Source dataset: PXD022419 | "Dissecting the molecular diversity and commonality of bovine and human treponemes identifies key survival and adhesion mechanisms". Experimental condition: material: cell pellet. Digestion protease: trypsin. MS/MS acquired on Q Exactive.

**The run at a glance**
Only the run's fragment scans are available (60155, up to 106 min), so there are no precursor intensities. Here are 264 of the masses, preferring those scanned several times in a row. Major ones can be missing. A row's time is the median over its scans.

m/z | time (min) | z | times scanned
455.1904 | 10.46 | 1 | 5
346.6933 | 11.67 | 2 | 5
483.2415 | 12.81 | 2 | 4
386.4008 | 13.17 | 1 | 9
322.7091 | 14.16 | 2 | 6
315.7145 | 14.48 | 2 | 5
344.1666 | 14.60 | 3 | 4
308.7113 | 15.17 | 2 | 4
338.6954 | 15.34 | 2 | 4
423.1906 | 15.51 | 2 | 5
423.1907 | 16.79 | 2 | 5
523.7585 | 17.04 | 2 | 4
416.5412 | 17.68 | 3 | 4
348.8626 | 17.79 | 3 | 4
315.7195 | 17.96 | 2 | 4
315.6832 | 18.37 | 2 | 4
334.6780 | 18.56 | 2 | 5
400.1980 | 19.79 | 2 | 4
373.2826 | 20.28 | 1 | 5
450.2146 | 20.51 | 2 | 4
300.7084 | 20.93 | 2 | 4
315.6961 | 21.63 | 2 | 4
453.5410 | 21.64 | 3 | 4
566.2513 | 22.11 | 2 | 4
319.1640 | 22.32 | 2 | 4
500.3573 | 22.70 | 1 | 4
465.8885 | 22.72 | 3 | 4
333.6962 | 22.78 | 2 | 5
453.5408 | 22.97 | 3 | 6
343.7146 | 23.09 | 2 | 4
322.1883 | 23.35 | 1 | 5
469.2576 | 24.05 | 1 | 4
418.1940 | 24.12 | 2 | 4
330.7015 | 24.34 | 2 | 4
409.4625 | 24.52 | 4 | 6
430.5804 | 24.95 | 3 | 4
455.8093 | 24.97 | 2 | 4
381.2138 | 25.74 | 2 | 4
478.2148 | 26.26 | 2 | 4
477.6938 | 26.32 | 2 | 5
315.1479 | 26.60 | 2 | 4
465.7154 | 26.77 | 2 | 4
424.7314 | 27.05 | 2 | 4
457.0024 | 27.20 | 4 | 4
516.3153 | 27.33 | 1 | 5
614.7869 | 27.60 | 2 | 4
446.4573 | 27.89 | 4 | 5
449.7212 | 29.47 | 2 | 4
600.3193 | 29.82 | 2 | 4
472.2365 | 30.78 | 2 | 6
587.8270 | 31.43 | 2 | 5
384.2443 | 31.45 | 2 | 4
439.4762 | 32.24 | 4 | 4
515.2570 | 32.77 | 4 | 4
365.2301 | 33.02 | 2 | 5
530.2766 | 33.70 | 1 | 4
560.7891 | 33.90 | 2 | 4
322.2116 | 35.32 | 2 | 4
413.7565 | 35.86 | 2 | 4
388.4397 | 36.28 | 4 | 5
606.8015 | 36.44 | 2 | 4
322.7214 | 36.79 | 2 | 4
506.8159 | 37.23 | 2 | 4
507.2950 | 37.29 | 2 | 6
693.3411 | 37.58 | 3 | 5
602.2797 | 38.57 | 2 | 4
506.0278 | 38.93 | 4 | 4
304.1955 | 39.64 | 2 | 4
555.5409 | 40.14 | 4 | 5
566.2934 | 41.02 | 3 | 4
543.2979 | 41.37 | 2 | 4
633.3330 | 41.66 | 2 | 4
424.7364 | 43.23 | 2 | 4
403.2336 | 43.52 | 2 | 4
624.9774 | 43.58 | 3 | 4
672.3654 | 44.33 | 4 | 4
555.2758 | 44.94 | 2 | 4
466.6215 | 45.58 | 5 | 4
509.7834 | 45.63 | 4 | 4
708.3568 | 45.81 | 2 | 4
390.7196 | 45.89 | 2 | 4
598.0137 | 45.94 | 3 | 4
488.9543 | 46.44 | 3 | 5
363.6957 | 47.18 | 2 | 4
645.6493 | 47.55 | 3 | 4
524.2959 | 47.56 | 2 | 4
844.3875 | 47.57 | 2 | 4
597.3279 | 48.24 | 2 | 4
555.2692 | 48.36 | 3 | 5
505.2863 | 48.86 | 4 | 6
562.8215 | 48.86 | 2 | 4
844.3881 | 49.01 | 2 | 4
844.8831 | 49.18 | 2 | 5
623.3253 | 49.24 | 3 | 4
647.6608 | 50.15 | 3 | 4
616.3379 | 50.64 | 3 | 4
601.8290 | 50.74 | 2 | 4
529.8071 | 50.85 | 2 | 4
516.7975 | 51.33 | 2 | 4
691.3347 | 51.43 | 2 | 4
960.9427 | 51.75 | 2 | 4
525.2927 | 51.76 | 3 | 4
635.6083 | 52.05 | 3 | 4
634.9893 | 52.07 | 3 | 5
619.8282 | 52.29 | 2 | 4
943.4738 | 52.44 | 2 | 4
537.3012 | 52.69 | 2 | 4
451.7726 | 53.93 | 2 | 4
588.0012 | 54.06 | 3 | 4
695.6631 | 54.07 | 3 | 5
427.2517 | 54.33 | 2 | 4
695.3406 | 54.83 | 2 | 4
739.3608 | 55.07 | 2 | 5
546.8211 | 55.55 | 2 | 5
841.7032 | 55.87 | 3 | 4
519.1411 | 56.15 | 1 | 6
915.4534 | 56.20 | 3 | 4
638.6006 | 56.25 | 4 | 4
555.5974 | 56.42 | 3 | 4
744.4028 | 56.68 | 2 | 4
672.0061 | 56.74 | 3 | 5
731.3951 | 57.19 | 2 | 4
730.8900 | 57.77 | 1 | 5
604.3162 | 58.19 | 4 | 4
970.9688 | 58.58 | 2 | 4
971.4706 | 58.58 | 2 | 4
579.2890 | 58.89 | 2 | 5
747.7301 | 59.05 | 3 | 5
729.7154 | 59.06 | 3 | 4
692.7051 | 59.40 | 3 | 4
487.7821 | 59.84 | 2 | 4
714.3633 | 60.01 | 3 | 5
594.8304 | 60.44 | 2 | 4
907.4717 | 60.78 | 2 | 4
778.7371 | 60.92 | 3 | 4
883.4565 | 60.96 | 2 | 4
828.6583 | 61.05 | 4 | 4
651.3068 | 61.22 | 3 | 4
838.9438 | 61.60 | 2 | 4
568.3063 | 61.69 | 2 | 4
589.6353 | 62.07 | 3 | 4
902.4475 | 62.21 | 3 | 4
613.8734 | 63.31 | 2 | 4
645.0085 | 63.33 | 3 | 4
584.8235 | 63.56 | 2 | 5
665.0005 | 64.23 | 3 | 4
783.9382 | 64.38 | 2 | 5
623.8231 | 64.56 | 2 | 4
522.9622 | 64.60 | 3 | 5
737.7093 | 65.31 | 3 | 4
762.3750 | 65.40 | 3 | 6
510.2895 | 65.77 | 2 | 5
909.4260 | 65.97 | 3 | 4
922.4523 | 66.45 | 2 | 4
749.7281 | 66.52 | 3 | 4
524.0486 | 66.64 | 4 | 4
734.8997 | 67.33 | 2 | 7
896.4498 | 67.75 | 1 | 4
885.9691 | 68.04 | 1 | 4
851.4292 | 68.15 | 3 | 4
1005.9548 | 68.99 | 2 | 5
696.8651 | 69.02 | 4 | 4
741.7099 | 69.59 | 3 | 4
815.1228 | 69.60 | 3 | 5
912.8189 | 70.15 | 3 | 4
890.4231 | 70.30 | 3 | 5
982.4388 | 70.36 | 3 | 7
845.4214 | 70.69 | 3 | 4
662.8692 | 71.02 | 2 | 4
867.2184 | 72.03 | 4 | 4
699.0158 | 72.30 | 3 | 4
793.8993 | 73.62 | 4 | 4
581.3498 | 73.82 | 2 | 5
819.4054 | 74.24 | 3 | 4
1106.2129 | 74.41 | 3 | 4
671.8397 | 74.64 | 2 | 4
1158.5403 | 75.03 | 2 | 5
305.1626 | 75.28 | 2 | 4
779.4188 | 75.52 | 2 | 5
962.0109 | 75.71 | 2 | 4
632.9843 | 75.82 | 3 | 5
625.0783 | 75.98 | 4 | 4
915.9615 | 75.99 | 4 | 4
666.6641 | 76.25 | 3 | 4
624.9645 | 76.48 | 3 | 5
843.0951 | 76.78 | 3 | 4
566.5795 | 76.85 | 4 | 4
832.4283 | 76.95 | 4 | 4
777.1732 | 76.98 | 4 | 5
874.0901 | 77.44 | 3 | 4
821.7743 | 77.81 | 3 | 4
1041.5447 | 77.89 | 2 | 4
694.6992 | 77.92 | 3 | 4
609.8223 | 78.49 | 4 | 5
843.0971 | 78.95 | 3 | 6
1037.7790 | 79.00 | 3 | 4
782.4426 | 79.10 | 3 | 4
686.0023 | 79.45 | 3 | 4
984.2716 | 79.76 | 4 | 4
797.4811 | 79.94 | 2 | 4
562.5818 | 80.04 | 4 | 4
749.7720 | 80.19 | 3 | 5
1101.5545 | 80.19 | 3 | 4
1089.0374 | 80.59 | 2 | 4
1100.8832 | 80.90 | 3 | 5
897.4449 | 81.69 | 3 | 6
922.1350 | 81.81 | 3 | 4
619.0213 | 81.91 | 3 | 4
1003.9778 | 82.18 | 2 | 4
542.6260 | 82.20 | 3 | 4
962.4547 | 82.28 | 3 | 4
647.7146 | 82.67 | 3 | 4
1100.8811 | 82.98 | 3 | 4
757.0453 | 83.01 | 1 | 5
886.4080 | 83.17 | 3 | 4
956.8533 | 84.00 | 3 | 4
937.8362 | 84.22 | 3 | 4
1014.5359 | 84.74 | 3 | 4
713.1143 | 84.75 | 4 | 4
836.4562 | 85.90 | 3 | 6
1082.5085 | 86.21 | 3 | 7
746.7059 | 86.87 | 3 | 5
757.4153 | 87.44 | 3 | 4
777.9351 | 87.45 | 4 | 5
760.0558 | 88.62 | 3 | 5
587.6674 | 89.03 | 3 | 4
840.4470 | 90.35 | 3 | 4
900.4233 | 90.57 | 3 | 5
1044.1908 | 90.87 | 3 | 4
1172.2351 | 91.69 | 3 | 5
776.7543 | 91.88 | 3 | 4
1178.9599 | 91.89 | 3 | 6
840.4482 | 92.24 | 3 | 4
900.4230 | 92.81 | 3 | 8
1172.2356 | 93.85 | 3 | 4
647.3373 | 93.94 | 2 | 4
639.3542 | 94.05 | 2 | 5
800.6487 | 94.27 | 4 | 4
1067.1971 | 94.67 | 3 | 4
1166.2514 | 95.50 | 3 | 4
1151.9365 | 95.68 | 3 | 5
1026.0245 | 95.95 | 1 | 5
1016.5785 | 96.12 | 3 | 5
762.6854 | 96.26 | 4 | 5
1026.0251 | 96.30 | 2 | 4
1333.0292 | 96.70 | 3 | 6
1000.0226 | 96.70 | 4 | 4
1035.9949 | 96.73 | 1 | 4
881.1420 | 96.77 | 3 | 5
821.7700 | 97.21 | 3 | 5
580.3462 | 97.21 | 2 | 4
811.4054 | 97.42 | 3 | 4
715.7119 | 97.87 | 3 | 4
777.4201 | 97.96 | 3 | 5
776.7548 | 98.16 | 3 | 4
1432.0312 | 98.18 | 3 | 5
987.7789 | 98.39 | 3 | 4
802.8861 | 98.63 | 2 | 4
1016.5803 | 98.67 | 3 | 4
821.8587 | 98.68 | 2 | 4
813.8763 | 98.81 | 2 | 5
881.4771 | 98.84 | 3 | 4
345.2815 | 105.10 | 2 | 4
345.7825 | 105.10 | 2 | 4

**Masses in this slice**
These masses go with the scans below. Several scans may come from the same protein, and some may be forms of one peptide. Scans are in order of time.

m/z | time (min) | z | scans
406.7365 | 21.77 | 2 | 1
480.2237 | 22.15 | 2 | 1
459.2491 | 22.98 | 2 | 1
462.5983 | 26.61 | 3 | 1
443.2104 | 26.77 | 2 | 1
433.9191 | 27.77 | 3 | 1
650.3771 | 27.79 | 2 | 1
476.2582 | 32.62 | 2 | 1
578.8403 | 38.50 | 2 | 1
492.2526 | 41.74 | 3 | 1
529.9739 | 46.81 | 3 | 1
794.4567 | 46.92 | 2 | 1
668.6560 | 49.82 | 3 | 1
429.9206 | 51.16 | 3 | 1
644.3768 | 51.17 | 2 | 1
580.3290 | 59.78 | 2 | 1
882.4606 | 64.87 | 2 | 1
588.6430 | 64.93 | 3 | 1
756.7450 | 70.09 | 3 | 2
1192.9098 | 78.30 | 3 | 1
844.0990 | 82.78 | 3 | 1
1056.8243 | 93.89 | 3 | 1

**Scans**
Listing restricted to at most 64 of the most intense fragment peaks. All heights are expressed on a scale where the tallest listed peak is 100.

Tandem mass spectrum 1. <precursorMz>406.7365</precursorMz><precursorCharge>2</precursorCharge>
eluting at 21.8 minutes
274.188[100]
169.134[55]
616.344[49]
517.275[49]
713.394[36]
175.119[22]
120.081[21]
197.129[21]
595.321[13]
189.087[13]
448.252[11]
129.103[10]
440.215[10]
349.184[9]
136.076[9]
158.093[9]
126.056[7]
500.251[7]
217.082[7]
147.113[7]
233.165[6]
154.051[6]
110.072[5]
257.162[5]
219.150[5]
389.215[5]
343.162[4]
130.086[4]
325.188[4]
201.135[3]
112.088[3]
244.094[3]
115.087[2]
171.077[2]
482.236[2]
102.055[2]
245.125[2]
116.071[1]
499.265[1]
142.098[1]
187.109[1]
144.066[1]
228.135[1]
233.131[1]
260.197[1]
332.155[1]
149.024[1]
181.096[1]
Putative peptide: VPVQDVR
Conf.: 0.99
Ions assigned: imm R-NH3 = 112.088, y1-NH3+ = 158.093, a2+ = 169.134, y1+ = 175.119, b2+ = 197.129, int. VQ = 228.135, int. QD = 244.094, y2-NH3+ = 257.162, y2+ = 274.188, int. PVQ = 325.188, int. VQD = 343.162, y3+ = 389.215, int. PVQD = 440.215, y4-H2O+ = 499.265, y4-NH3+ = 500.251, y4+ = 517.275, y5+ = 616.344, y6+ = 713.394

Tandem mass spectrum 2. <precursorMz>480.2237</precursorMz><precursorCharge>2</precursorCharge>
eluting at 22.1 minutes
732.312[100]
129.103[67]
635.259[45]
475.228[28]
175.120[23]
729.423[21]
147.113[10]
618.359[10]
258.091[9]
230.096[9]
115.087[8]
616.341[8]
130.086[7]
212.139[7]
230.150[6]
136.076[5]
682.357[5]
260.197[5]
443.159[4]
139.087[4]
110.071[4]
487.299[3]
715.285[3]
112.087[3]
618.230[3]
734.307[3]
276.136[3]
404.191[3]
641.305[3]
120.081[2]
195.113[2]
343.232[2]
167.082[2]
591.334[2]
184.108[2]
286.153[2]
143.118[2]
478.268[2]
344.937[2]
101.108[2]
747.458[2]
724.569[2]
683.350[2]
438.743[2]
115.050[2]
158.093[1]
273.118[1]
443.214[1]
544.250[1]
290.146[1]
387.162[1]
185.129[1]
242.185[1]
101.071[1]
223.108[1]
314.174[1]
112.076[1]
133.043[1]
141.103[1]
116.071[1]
Putative peptide: GGIPC[+57.0215]ANDR
Conf.: 0.99
Ions assigned: imm R-NH3 = 112.087, b2+ = 115.050, imm C(cam) = 133.043, y1-NH3+ = 158.093, y1+ = 175.120, int. PC[+57.0215]-CO = 230.096, int. PC[+57.0215] = 258.091, y2-NH3+ = 273.118, y2+ = 290.146, y3-NH3+ = 387.162, y3+ = 404.191, y4+ = 475.228, y5-NH3+ = 618.230, y5+ = 635.259, y6-NH3+ = 715.285, y6+ = 732.312

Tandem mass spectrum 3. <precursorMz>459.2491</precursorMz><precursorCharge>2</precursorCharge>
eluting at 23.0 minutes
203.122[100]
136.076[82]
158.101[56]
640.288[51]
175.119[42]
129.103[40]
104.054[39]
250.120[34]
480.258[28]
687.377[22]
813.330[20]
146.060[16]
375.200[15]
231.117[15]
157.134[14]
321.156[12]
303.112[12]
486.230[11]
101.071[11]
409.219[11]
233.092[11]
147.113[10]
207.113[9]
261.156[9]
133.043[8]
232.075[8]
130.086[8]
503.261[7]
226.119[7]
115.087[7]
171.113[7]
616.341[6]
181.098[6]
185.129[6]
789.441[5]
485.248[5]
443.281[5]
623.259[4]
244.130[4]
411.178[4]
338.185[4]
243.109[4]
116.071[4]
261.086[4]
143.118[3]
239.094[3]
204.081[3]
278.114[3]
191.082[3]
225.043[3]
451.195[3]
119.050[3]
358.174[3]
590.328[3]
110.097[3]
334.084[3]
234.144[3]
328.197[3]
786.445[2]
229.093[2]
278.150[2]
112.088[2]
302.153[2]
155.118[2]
Putative peptide: MVALQNNK
Conf.: 0.99
Ions assigned: imm Q = 101.071, imm M = 104.054, y1-H2O+ = 129.103, y1-NH3+ = 130.086, y1+ = 147.113, a2+ = 203.122, b2+ = 231.117, y2-NH3+ = 244.130, y2+ = 261.156, b3+ = 302.153, y3-NH3+ = 358.174, y3+ = 375.200, y4-H2O+ = 485.248, y4-NH3+ = 486.230, y4+ = 503.261, y5+ = 616.341, y6+ = 687.377, y7+ = 786.445

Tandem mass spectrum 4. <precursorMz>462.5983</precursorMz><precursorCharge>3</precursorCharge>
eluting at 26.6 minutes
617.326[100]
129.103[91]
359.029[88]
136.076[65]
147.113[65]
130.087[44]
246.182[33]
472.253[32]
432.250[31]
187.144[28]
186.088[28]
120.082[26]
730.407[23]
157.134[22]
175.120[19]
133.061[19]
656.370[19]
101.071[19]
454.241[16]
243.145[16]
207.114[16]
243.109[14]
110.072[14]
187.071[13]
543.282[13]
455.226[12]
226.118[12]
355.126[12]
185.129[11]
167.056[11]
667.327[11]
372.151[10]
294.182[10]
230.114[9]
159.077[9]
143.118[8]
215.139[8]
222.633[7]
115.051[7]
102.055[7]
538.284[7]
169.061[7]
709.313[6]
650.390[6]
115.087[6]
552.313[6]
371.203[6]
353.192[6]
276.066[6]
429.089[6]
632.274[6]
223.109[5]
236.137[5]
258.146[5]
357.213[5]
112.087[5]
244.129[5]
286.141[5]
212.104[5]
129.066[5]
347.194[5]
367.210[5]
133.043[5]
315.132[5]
Putative peptide: NKQTLAIGQGEVK
Conf.: 0.99
Ions assigned: imm Q = 101.071, imm E = 102.055, y1-H2O+ = 129.103, y1-NH3+ = 130.087, y1+ = 147.113, b2-NH3+ = 226.118, int. GQG = 243.109, b2+ = 243.145, y2+ = 246.182, int. GEV = 286.141, int. QGE = 315.132, b3-H2O+ = 353.192, y3-H2O+ = 357.213, b3+ = 371.203, int. GQGE = 372.151, y4+ = 432.250, b4-H2O+ = 454.241, b4-NH3+ = 455.226, b4+ = 472.253, y5-NH3+ = 543.282, y6+ = 617.326, b6+ = 656.370, y7+ = 730.407

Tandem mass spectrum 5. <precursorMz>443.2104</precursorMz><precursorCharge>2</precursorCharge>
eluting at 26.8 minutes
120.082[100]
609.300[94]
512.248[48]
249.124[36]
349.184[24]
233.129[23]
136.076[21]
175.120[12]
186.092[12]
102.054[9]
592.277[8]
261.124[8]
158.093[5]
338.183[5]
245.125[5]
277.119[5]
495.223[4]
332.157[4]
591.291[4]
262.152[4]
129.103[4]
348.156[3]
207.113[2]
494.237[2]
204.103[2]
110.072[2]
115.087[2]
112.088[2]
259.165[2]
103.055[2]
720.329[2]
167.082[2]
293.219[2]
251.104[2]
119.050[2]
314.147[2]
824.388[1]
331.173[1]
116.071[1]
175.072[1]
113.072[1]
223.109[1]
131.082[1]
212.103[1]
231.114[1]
Putative peptide: FEPYSSR
Conf.: 0.99
Ions assigned: imm R-NH3 = 112.088, imm F = 120.082, imm Y = 136.076, y1-NH3+ = 158.093, int. SS = 175.072, y1+ = 175.120, int. YS-CO = 223.109, int. PY-CO = 233.129, y2-NH3+ = 245.125, a2+ = 249.124, int. YS = 251.104, int. PY = 261.124, y2+ = 262.152, b2+ = 277.119, y3-H2O+ = 331.173, y3-NH3+ = 332.157, int. PYS = 348.156, y3+ = 349.184, y4-H2O+ = 494.237, y4-NH3+ = 495.223, y4+ = 512.248, y5-H2O+ = 591.291, y5-NH3+ = 592.277, y5+ = 609.300, y6-H2O+ = 720.329

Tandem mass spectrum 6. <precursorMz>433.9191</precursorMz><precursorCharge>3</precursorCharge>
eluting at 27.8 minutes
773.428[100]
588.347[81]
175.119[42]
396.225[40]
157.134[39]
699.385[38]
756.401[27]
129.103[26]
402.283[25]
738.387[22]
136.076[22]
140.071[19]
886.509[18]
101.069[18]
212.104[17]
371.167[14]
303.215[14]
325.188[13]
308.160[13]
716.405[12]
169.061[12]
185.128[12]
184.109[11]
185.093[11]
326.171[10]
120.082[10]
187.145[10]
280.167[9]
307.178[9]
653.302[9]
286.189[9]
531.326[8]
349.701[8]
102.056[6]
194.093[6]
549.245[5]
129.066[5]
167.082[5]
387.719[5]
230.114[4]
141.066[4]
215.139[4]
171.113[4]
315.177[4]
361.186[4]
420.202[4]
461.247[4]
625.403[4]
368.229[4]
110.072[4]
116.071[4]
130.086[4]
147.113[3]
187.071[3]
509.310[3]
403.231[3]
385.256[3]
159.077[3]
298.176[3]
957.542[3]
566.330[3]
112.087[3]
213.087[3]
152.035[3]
Putative peptide: QTLAIGQGEVKR
Conf.: 0.99
Ions assigned: a1+ = 101.069, imm E = 102.056, imm R-NH3 = 112.087, int. LA-CO = 157.134, int. GE-CO = 159.077, int. GE-H2O = 169.061, int. IG = 171.113, y1+ = 175.119, int. LA = 185.128, int. GE = 187.071, int. TL-CO = 187.145, b2-H2O+ = 212.104, b2-NH3+ = 213.087, int. TL = 215.139, b2+ = 230.114, y2-NH3+ = 286.189, y2+ = 303.215, b3-H2O+ = 325.188, b3-NH3+ = 326.171, y6-H2O++ = 349.701, y3-NH3+ = 385.256, b4-H2O+ = 396.225, y3+ = 402.283, b5-H2O+ = 509.310, y4+ = 531.326, b6-H2O+ = 566.330, y5+ = 588.347, y6-NH3+ = 699.385, y6+ = 716.405, y7-NH3+ = 756.401, y7+ = 773.428, y8+ = 886.509, y9+ = 957.542

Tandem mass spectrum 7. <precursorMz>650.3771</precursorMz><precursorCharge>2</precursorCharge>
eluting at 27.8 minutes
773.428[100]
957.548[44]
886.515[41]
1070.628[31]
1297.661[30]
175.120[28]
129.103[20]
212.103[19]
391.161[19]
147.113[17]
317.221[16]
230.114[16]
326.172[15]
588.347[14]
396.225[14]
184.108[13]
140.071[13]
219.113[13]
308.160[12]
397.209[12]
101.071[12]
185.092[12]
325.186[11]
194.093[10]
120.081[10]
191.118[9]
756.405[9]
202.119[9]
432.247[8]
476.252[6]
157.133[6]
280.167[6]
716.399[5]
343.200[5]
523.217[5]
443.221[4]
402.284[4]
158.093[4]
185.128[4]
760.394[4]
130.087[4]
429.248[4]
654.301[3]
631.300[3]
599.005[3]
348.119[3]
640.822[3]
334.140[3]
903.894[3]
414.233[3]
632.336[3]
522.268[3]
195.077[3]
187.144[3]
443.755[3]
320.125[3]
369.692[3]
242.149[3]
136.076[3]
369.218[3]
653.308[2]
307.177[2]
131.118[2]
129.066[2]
Same neutral mass as scan 6, at another charge and at about the same time. The peaks in common include that scan's b2+, y1+, y3+, y5+, y6+, y7+, y8+ and y9+.
Putative peptide: QTLAIGQGEVKR
Conf.: 0.99
Ions assigned: a1+ = 101.071, int. LA-CO = 157.133, y1-NH3+ = 158.093, y1+ = 175.120, int. LA = 185.128, a2+ = 202.119, b2-H2O+ = 212.103, b2+ = 230.114, int. AIG = 242.149, b3-H2O+ = 325.186, b3-NH3+ = 326.172, b3+ = 343.200, b4-H2O+ = 396.225, b4-NH3+ = 397.209, y3+ = 402.284, b4+ = 414.233, y8++ = 443.755, y5+ = 588.347, y6+ = 716.399, y7-NH3+ = 756.405, y7+ = 773.428, y8+ = 886.515, y9+ = 957.548, y10+ = 1070.628

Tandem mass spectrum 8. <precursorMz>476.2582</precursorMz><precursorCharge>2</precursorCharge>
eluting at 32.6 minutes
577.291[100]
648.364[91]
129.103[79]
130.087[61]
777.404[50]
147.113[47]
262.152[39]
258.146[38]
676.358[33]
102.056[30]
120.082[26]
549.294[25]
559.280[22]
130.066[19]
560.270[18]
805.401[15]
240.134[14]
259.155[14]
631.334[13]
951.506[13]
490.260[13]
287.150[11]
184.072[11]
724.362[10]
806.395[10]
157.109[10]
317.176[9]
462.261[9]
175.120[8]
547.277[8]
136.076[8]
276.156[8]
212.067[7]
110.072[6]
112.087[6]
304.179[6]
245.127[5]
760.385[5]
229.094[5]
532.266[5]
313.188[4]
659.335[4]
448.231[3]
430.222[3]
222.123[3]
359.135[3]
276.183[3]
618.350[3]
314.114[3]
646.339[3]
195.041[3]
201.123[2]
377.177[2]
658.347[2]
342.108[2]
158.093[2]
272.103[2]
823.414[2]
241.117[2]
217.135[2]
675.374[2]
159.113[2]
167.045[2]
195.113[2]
Putative peptide: RFWSVEK
Conf.: 0.99
Ions assigned: imm E = 102.056, imm R-NH3 = 112.087, imm F = 120.082, y1-H2O+ = 129.103, y1-NH3+ = 130.087, y1+ = 147.113, y2-H2O+ = 258.146, y2+ = 276.156, a2+ = 276.183, b2-NH3+ = 287.150, b2+ = 304.179, y4+ = 462.261, b3+ = 490.260, a4+ = 549.294, b4-H2O+ = 559.280, b4-NH3+ = 560.270, b4+ = 577.291, a5+ = 648.364, b5-H2O+ = 658.347, b5-NH3+ = 659.335, b5+ = 676.358, y6-H2O+ = 777.404, b6+ = 805.401, precursor+ = 951.506

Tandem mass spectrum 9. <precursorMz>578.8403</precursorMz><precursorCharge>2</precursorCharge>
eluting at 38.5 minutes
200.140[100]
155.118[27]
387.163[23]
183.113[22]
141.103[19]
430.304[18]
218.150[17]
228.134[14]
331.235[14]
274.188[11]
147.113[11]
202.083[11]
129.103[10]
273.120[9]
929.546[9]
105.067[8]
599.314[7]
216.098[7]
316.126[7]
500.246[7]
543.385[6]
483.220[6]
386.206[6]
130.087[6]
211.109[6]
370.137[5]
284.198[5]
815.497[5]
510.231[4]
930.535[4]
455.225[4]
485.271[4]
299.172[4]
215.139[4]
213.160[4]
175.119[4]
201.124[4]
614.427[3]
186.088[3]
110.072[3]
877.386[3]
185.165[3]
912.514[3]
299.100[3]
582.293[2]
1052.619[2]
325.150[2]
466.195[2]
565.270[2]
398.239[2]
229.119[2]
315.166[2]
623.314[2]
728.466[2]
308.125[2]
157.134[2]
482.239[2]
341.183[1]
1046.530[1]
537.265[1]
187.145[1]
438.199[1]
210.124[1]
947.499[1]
Putative peptide: NINSNAIVLAK
Conf.: 0.99
Ions assigned: y1-H2O+ = 129.103, y1-NH3+ = 130.087, y1+ = 147.113, int. IV-CO = 185.165, int. NA = 186.088, a2+ = 200.140, y2-NH3+ = 201.124, int. NS = 202.083, b2-H2O+ = 210.124, b2-NH3+ = 211.109, int. IV = 213.160, y2+ = 218.150, b2+ = 228.134, int. SNA = 273.120, int. AIV = 284.198, int. NAI = 299.172, int. INS = 315.166, int. NSN = 316.126, b3-NH3+ = 325.150, y3+ = 331.235, int. SNAI = 386.206, int. NSNA = 387.163, int. NAIV = 398.239, y4+ = 430.304, y5+ = 543.385, y6+ = 614.427, y7+ = 728.466, y8+ = 815.497, y9-NH3+ = 912.514, y9+ = 929.546

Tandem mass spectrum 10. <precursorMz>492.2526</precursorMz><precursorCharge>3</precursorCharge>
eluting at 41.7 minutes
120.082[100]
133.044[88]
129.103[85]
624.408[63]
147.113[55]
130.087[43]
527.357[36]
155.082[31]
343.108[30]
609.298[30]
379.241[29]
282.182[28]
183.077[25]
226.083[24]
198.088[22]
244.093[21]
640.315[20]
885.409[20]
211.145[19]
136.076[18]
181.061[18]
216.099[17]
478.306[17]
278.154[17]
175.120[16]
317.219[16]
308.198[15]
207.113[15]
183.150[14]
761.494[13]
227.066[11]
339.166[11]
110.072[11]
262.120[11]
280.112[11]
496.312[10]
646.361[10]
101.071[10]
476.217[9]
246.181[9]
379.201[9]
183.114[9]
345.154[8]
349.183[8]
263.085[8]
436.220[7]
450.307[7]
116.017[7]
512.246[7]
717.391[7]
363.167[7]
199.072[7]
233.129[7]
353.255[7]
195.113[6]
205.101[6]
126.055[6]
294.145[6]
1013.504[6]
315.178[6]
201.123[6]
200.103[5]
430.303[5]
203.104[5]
Compared with scan 5, this peptide measures about 589.33 Da heavier. Shared peaks include scan 5's y1+, y3+, y4+ and y5+.
Putative peptide: INSFKFEPYSSR
Conf.: 0.95
Ions assigned: imm F = 120.082, imm Y = 136.076, y1+ = 175.120, y3+ = 349.183, y4+ = 512.246, y5+ = 609.298, y7+ = 885.409, y8+ = 1013.504
Likely interfering peptide: QDLPPLAVK, 2+, precursor 490.79. Ions: y1+ = 147.113, b2+ = 244.093, y2+ = 246.181, y3+ = 317.219, y4+ = 430.303, y5+ = 527.357, y6+ = 624.408

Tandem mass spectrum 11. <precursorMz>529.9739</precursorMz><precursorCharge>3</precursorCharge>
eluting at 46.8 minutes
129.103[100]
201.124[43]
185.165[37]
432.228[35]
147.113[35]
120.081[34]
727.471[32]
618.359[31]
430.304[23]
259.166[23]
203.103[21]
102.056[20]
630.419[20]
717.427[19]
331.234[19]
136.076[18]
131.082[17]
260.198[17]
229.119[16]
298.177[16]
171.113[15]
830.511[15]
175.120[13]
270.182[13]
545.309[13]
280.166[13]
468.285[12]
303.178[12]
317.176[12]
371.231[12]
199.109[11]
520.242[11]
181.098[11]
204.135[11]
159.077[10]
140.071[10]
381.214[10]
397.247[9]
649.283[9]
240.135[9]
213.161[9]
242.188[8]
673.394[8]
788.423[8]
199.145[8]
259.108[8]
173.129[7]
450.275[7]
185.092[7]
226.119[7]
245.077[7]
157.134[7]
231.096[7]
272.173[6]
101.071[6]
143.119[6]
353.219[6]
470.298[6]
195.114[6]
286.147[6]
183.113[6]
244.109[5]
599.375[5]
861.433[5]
Putative peptide: VLKEFDEPTVVAIK
Conf.: 0.99
Ions assigned: imm E = 102.056, imm F = 120.081, y1-H2O+ = 129.103, y1+ = 147.113, a2+ = 185.165, b2+ = 213.161, y2-H2O+ = 242.188, y2+ = 260.198, int. VVA = 270.182, int. PTV-H2O = 280.166, int. PTV = 298.177, y3+ = 331.234, int. LKE-H2O = 353.219, int. LKE = 371.231, int. PTVV = 397.247, y4+ = 430.304, int. PTVVA = 468.285, b4+ = 470.298, int. KEFD = 520.242, y6+ = 630.419, y7+ = 727.471, b7+ = 861.433

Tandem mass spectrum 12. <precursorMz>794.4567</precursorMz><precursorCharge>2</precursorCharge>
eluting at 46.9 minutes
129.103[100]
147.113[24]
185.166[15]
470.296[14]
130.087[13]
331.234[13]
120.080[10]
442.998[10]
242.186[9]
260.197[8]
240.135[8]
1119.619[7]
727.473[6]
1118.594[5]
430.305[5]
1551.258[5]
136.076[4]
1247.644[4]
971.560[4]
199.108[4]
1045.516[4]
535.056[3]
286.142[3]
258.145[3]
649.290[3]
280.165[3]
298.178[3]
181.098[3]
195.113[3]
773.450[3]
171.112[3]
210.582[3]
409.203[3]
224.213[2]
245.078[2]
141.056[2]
Same neutral mass as scan 11, in a different charge state and at about the same time. Shared peaks include scan 11's b4+, y1+, y2+, y3+, y4+ and y7+.
Putative peptide: VLKEFDEPTVVAIK
Conf.: 0.99
Ions assigned: imm F = 120.080, y1-H2O+ = 129.103, y1-NH3+ = 130.087, y1+ = 147.113, a2+ = 185.166, y2-H2O+ = 242.186, y2+ = 260.197, int. PTV-H2O = 280.165, int. PTV = 298.178, y3+ = 331.234, y4+ = 430.305, b4+ = 470.296, y7+ = 727.473, y9+ = 971.560, y10+ = 1118.594, y11+ = 1247.644

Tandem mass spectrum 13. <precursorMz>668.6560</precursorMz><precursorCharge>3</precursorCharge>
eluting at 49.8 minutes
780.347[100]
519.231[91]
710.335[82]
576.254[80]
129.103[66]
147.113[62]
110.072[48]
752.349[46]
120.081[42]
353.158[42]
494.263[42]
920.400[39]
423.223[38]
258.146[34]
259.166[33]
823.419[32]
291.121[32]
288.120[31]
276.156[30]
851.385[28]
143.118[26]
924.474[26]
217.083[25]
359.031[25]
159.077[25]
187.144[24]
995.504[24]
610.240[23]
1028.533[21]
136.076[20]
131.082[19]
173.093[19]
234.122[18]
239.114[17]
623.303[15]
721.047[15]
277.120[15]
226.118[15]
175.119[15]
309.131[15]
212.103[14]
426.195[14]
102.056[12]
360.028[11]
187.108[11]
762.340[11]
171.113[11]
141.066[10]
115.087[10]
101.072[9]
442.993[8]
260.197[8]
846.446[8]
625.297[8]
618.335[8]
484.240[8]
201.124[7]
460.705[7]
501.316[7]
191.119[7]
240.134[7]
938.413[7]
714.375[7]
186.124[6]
Putative peptide: HTNPC[+57.0215]GIASAATLSEAFEK
Conf.: 0.99
Ions assigned: imm E = 102.056, imm H = 110.072, imm F = 120.081, y1-H2O+ = 129.103, int. AS-CO = 131.082, int. AS-H2O = 141.066, int. GI-CO = 143.118, y1+ = 147.113, int. AS = 159.077, int. GI = 171.113, int. AT = 173.093, int. LS = 201.124, int. NP = 212.103, int. SE = 217.083, b2+ = 239.114, y2-H2O+ = 258.146, y2+ = 276.156, int. FE = 277.120, int. SEA = 288.120, b3+ = 353.158, y3+ = 423.223, b8++ = 426.195, b9-H2O++ = 460.705, y4+ = 494.263, b5+ = 610.240, y5+ = 623.303, y6+ = 710.335, a7+ = 752.349, b7-H2O+ = 762.340, b7+ = 780.347, y7+ = 823.419, b8+ = 851.385, b9-H2O+ = 920.400, y8+ = 924.474, b9+ = 938.413, y9+ = 995.504

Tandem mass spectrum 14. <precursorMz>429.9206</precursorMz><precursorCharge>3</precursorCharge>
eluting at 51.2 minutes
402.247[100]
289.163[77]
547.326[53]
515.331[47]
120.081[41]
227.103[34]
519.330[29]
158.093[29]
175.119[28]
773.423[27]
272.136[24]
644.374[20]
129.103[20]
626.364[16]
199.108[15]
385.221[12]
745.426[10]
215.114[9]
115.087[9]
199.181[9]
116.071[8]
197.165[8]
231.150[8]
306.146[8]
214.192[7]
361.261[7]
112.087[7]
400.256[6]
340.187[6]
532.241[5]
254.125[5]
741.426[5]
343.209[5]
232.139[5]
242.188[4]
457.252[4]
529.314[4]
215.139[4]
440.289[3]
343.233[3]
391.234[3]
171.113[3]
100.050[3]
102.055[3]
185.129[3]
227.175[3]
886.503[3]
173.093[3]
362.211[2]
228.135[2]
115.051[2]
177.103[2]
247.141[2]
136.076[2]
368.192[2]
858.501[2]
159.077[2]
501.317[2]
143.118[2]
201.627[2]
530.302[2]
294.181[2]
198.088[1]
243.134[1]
Putative peptide: KITGFPEILGGR
Conf.: 0.99
Ions assigned: imm E = 102.055, imm R-NH3 = 112.087, int. GG = 115.051, imm F = 120.081, int. LG-CO = 143.118, y1-NH3+ = 158.093, int. TG = 159.077, int. LG = 171.113, y1+ = 175.119, int. PE-CO = 199.108, int. IL-CO = 199.181, y4++ = 201.627, a2+ = 214.192, y2-NH3+ = 215.114, int. IT = 215.139, int. PE = 227.103, int. IL = 227.175, int. LGG = 228.135, y2+ = 232.139, b2+ = 242.188, int. EI = 243.134, y3-NH3+ = 272.136, y3+ = 289.163, int. TGF = 306.146, int. PEI = 340.187, b3+ = 343.233, y7-H2O++ = 362.211, y4-NH3+ = 385.221, b4+ = 400.256, y4+ = 402.247, y5+ = 515.331, a5+ = 519.330, b5-H2O+ = 529.314, b5-NH3+ = 530.302, b5+ = 547.326, b6-H2O+ = 626.364, b6+ = 644.374, y7+ = 741.426, a7+ = 745.426, b7+ = 773.423, b8+ = 886.503

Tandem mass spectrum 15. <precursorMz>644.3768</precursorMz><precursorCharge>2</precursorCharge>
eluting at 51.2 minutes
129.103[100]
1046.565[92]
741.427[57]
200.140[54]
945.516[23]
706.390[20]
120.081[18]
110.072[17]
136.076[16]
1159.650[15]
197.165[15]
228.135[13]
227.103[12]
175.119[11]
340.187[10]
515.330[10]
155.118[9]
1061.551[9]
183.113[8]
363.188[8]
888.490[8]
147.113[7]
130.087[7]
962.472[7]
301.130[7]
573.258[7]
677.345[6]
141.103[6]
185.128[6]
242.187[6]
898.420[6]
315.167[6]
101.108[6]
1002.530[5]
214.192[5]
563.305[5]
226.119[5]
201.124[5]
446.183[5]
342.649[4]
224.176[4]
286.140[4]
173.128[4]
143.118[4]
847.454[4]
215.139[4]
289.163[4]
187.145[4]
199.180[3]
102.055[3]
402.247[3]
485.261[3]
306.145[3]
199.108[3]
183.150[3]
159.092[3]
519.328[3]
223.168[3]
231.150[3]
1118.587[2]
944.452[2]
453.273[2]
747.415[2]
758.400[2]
Same neutral mass as scan 14, at another charge and at about the same time. Recurring here: scan 14's b2+, y1+, y3+, y4+, y5+ and y7+.
Putative peptide: KITGFPEILGGR
Conf.: 0.99
Ions assigned: a1+ = 101.108, imm E = 102.055, imm F = 120.081, y1+ = 175.119, a2+ = 214.192, b2-H2O+ = 224.176, b2+ = 242.187, y3+ = 289.163, int. TGF = 306.145, int. PEI = 340.187, y4+ = 402.247, int. PEIL = 453.273, y5+ = 515.330, y7+ = 741.427, y8+ = 888.490, y9+ = 945.516, y10+ = 1046.565, y11+ = 1159.650
Likely interfering peptide: NIVDAVNSLSEK, 2+, precursor 644.84. Ions: y1+ = 147.113, b2+ = 228.135, y3+ = 363.188, y5+ = 563.305, y6+ = 677.345, y8+ = 847.454, y10+ = 1061.551

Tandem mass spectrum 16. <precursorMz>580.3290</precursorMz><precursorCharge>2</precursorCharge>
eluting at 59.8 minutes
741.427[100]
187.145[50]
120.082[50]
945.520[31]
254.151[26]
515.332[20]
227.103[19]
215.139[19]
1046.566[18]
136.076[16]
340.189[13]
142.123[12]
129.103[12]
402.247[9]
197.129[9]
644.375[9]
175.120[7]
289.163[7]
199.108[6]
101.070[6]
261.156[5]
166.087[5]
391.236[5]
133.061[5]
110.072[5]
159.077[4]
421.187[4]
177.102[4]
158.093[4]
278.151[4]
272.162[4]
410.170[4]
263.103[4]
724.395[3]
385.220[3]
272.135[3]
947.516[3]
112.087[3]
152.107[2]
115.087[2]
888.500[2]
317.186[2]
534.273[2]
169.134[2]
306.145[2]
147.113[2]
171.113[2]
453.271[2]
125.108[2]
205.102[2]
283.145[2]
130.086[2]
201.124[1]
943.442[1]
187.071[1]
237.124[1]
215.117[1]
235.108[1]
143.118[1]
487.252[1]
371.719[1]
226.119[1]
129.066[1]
Against scan 15, the neutral mass is about 128.10 Da lighter. Shared peaks include scan 15's y1+, y3+, y4+, y5+, y7+, y8+, y9+ and y10+.
Putative peptide: ITGFPEILGGR
Conf.: 0.99
Ions assigned: imm R-NH3 = 112.087, imm F = 120.082, int. LG-CO = 143.118, y1-NH3+ = 158.093, int. TG = 159.077, int. LG = 171.113, y1+ = 175.120, a2+ = 187.145, b2-H2O+ = 197.129, int. PE-CO = 199.108, y2-NH3+ = 215.117, b2+ = 215.139, int. PE = 227.103, b3-H2O+ = 254.151, y3-NH3+ = 272.135, b3+ = 272.162, y3+ = 289.163, int. TGF = 306.145, int. PEI = 340.189, y4-NH3+ = 385.220, y4+ = 402.247, int. PEIL = 453.271, y5+ = 515.332, y6+ = 644.375, y7-NH3+ = 724.395, y7+ = 741.427, y8+ = 888.500, y9+ = 945.520, y10+ = 1046.566

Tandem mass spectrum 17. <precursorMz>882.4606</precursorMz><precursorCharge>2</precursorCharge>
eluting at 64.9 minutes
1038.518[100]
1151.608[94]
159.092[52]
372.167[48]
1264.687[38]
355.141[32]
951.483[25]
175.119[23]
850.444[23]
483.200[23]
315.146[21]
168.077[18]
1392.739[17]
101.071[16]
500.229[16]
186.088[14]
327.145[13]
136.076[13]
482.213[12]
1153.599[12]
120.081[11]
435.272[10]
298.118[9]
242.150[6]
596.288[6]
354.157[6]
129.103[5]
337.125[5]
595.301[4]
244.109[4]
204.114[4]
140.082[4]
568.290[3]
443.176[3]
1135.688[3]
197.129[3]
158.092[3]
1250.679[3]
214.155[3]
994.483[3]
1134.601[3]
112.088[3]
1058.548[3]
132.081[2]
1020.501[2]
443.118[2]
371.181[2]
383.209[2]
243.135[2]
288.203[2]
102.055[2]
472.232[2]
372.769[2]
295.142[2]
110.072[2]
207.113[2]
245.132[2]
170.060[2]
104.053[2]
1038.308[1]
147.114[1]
Putative peptide: QGWQIISTGGTAEFLR
Conf.: 0.99
Ions assigned: a1+ = 101.071, imm E = 102.055, imm R-NH3 = 112.088, imm F = 120.081, a2+ = 158.092, imm W = 159.092, b2-H2O+ = 168.077, y1+ = 175.119, b2+ = 186.088, int. QI-CO = 214.155, int. QI = 242.150, int. GW = 244.109, y2+ = 288.203, int. WQ = 315.146, b3-H2O+ = 354.157, b3-NH3+ = 355.141, b3+ = 372.167, y3+ = 435.272, a4+ = 472.232, b4-H2O+ = 482.213, b4-NH3+ = 483.200, b4+ = 500.229, b5-H2O+ = 595.301, b5-NH3+ = 596.288, y8+ = 850.444, y9+ = 951.483, y10+ = 1038.518, y11+ = 1151.608, y12+ = 1264.687, y13+ = 1392.739

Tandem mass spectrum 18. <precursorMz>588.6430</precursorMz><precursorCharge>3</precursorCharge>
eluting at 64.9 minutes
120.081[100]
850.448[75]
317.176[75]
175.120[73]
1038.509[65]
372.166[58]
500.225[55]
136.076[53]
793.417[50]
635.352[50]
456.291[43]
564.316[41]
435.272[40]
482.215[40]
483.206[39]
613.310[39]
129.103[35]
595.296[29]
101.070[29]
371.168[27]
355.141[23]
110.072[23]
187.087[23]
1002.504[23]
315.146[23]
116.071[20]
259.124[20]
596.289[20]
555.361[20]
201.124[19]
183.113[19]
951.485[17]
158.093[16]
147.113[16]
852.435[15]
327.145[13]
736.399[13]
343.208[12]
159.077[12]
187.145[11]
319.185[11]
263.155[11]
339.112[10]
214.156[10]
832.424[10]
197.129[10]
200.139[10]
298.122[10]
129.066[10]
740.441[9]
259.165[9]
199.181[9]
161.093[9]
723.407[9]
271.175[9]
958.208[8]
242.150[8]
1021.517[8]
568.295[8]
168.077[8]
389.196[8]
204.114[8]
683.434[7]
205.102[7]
Same neutral mass as scan 17, in a different charge state and at about the same time. Recurring here: that scan's b3+, b4+, y1+, y3+, y8+, y9+ and y10+.
Putative peptide: QGWQIISTGGTAEFLR
Conf.: 0.99
Ions assigned: a1+ = 101.070, imm F = 120.081, a2+ = 158.093, int. TG = 159.077, b2-H2O+ = 168.077, y1+ = 175.120, int. IS-H2O = 183.113, int. IS = 201.124, int. QI-CO = 214.156, int. QI = 242.150, y2-NH3+ = 271.175, int. WQ = 315.146, b3-NH3+ = 355.141, b3+ = 372.166, y3+ = 435.272, b4-H2O+ = 482.215, b4-NH3+ = 483.206, b4+ = 500.225, y4+ = 564.316, b5-H2O+ = 595.296, b5-NH3+ = 596.289, b5+ = 613.310, y5+ = 635.352, y6+ = 736.399, y7+ = 793.417, y8-H2O+ = 832.424, y8+ = 850.448, y9+ = 951.485, y10+ = 1038.509

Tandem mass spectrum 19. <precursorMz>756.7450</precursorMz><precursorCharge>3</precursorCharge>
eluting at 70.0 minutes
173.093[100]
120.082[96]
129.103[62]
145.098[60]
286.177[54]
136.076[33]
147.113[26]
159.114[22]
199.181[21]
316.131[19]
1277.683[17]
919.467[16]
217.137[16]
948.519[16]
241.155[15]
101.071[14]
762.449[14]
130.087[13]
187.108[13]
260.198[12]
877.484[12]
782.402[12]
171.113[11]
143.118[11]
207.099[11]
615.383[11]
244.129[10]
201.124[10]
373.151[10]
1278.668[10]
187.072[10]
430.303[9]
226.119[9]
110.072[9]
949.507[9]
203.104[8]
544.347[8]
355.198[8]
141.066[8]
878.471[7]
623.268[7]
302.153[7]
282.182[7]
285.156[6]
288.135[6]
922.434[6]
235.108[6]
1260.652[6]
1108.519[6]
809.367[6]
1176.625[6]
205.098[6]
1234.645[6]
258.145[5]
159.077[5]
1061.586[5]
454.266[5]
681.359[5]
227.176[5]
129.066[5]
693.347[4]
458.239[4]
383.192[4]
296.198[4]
Putative peptide: TALISVYDKTDIADFANGLIK
Conf.: 0.99
Ions assigned: imm F = 120.082, y1-H2O+ = 129.103, y1-NH3+ = 130.087, imm Y = 136.076, int. GL-CO = 143.118, a2+ = 145.098, y1+ = 147.113, int. AD-CO = 159.077, int. SV-CO = 159.114, int. GL = 171.113, b2+ = 173.093, int. AD = 187.072, int. SV = 187.108, int. LI-CO = 199.181, int. IS = 201.124, int. LI = 227.176, int. DK = 244.129, y2+ = 260.198, int. NGL = 285.156, b3+ = 286.177, y4+ = 430.303, y5+ = 544.347, y6+ = 615.383, y7+ = 762.449, y8+ = 877.484, y9+ = 948.519, y11+ = 1176.625, y12-NH3+ = 1260.652, y12+ = 1277.683

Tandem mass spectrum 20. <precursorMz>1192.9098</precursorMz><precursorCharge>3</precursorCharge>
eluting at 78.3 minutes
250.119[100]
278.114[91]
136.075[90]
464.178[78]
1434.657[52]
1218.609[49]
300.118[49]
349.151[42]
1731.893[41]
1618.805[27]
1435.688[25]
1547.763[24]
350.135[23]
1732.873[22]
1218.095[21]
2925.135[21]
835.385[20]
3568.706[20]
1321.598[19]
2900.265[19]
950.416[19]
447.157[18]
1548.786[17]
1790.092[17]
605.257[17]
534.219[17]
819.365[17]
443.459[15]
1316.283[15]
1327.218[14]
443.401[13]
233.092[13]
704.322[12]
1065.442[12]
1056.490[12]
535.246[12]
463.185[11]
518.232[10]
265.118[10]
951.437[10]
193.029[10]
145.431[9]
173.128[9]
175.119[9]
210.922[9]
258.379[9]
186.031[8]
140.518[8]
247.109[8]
Putative peptide: NYADVYTVTDPSDYAAVLAILQKDDQAQMAMR
Conf.: 0.90
Ions assigned: imm Y = 136.075, y1+ = 175.119, int. YT-H2O = 247.109, a2+ = 250.119, int. YT = 265.118, b2+ = 278.114, int. DPS = 300.118, b3+ = 349.151, int. YAD = 350.135, b4-NH3+ = 447.157, int. PSDY = 463.185, b4+ = 464.178, int. PSDYA = 534.219, int. PSDYAA = 605.257, y7+ = 835.385, y8+ = 950.416, y9+ = 1065.442, y22++ = 1218.095, y11+ = 1321.598, b26++ = 1435.688, y13+ = 1547.763, y14+ = 1618.805, y15+ = 1731.893

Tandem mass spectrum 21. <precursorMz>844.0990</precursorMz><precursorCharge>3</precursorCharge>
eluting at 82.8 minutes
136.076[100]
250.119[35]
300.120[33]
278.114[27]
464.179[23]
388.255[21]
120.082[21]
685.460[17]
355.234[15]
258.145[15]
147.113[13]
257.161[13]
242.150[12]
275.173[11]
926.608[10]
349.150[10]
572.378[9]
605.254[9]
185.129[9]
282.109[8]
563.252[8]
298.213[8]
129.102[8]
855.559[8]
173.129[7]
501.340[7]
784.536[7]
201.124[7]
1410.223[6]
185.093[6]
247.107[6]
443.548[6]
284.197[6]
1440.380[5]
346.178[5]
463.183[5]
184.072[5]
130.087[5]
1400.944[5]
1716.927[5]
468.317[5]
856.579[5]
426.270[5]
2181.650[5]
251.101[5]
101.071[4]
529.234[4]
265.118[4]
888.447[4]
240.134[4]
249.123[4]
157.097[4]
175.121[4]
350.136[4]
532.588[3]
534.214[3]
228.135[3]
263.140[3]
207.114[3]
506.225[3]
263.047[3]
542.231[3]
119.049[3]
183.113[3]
Compared with scan 20, this peptide measures about 1046.43 Da lighter. The peaks in common include that scan's b2+, b3+ and b4+. Shifted by that mass: that scan's y11+ to 275.173 (y2+ here), y13+ to 501.340 (y4+ here), y14+ to 572.378 (y5+ here), y15+ to 685.460 (y6+ here).
Putative peptide: NYADVYTVTDPSDYAAVLAILQK
Conf.: 0.99
Ions assigned: imm Q = 101.071, y1-H2O+ = 129.102, y1-NH3+ = 130.087, imm Y = 136.076, y1+ = 147.113, int. PS-CO = 157.097, int. TV-CO = 173.129, int. TV-H2O = 183.113, int. PS = 185.093, int. LA = 185.129, int. TV = 201.124, int. LQ = 242.150, int. YT-H2O = 247.107, a2+ = 250.119, y2-H2O+ = 257.161, y2-NH3+ = 258.145, int. VY = 263.140, int. YT = 265.118, y2+ = 275.173, b2+ = 278.114, int. DPS-H2O = 282.109, int. AVL = 284.197, int. LAI = 298.213, int. DPS = 300.120, b3+ = 349.150, int. YAD = 350.136, int. ILQ = 355.234, y3+ = 388.255, int. AILQ = 426.270, int. PSDY = 463.183, b4+ = 464.179, y4+ = 501.340, b5+ = 563.252, y5+ = 572.378, int. PSDYAA = 605.254, y6+ = 685.460, y7+ = 784.536, y8+ = 855.559, y9+ = 926.608

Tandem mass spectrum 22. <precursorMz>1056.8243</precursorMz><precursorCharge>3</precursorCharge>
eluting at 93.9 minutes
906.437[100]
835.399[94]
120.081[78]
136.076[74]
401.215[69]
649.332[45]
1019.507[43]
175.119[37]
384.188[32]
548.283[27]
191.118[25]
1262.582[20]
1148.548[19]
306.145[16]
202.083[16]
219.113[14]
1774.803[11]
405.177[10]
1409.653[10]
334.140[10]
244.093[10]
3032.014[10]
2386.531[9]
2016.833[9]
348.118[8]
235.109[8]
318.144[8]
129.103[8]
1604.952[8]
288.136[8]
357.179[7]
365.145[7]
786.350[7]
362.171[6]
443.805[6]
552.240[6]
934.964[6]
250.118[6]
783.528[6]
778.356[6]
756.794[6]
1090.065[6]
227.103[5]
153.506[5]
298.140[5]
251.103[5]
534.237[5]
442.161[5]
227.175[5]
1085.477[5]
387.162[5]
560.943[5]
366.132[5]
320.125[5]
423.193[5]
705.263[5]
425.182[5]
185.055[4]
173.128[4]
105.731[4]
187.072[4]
Putative peptide: AFSYTAYYDSIISNYFNELAGETFPER
Conf.: 0.90
Ions assigned: imm F = 120.081, imm Y = 136.076, y1+ = 175.119, int. GE = 187.072, a2+ = 191.118, int. SN = 202.083, b2+ = 219.113, int. PE = 227.103, int. II = 227.175, int. FS = 235.109, int. NE = 244.093, int. SY = 251.103, b3-H2O+ = 288.136, b3+ = 306.145, int. YDS-H2O = 348.118, int. NEL = 357.179, int. SNY = 365.145, int. YDS = 366.132, y3-NH3+ = 384.188, y3+ = 401.215, int. NYF = 425.182, int. YYD = 442.161, y4+ = 548.283, b5-H2O+ = 552.240, y5+ = 649.332, y13-NH3++ = 778.356, b7-H2O+ = 786.350, y7+ = 835.399, y8+ = 906.437, y9+ = 1019.507, y10+ = 1148.548, y11+ = 1262.582, y12+ = 1409.653

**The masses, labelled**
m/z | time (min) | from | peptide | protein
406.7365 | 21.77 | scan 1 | VPVQDVR | purH
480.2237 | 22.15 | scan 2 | GGIPC[+57.0215]ANDR | pfkA
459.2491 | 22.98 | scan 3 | MVALQNNK | pfkA
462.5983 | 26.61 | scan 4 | NKQTLAIGQGEVK | purH
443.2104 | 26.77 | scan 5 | FEPYSSR | purH
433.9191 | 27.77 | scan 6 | QTLAIGQGEVKR | purH
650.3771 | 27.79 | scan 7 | QTLAIGQGEVKR | purH
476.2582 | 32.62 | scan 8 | RFWSVEK | purH
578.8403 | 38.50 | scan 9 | NINSNAIVLAK | purH
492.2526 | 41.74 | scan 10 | INSFKFEPYSSR | purH
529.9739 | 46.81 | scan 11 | VLKEFDEPTVVAIK | purH
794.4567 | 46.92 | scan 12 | VLKEFDEPTVVAIK | purH
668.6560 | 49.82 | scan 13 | HTNPC[+57.0215]GIASAATLSEAFEK | purH
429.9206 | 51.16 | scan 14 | KITGFPEILGGR | purH
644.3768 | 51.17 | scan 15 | KITGFPEILGGR | purH
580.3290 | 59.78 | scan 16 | ITGFPEILGGR | purH
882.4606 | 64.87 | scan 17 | QGWQIISTGGTAEFLR | purH
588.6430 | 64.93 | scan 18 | QGWQIISTGGTAEFLR | purH
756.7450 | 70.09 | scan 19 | TALISVYDKTDIADFANGLIK | purH
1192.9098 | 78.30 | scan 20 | NYADVYTVTDPSDYAAVLAILQKDDQAQMAMR | purH
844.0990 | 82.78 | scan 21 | NYADVYTVTDPSDYAAVLAILQK | purH
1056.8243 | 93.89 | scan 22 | AFSYTAYYDSIISNYFNELAGETFPER | purH

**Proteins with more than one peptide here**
- Scans 1, 4, 5, 6, 7, 8, 9, 10, 11, 12, 13, 14, 15, 16, 17, 18, 19, 20, 21 and 22: 16 peptides of Bifunctional purine biosynthesis protein PurH (purH, A0A0B7GX43, Treponema phagedenis). These scans cover residues 3-39, 43-61, 136-167, 174-200, 259-291, 354-365 and 410-440 of its 509 residues.
- Scans 2 and 3: 2 peptides of ATP-dependent 6-phosphofructokinase (pfkA, A0A0B7GSK3, Treponema phagedenis). These scans cover residues 287-295 and 317-324 of its 360 residues.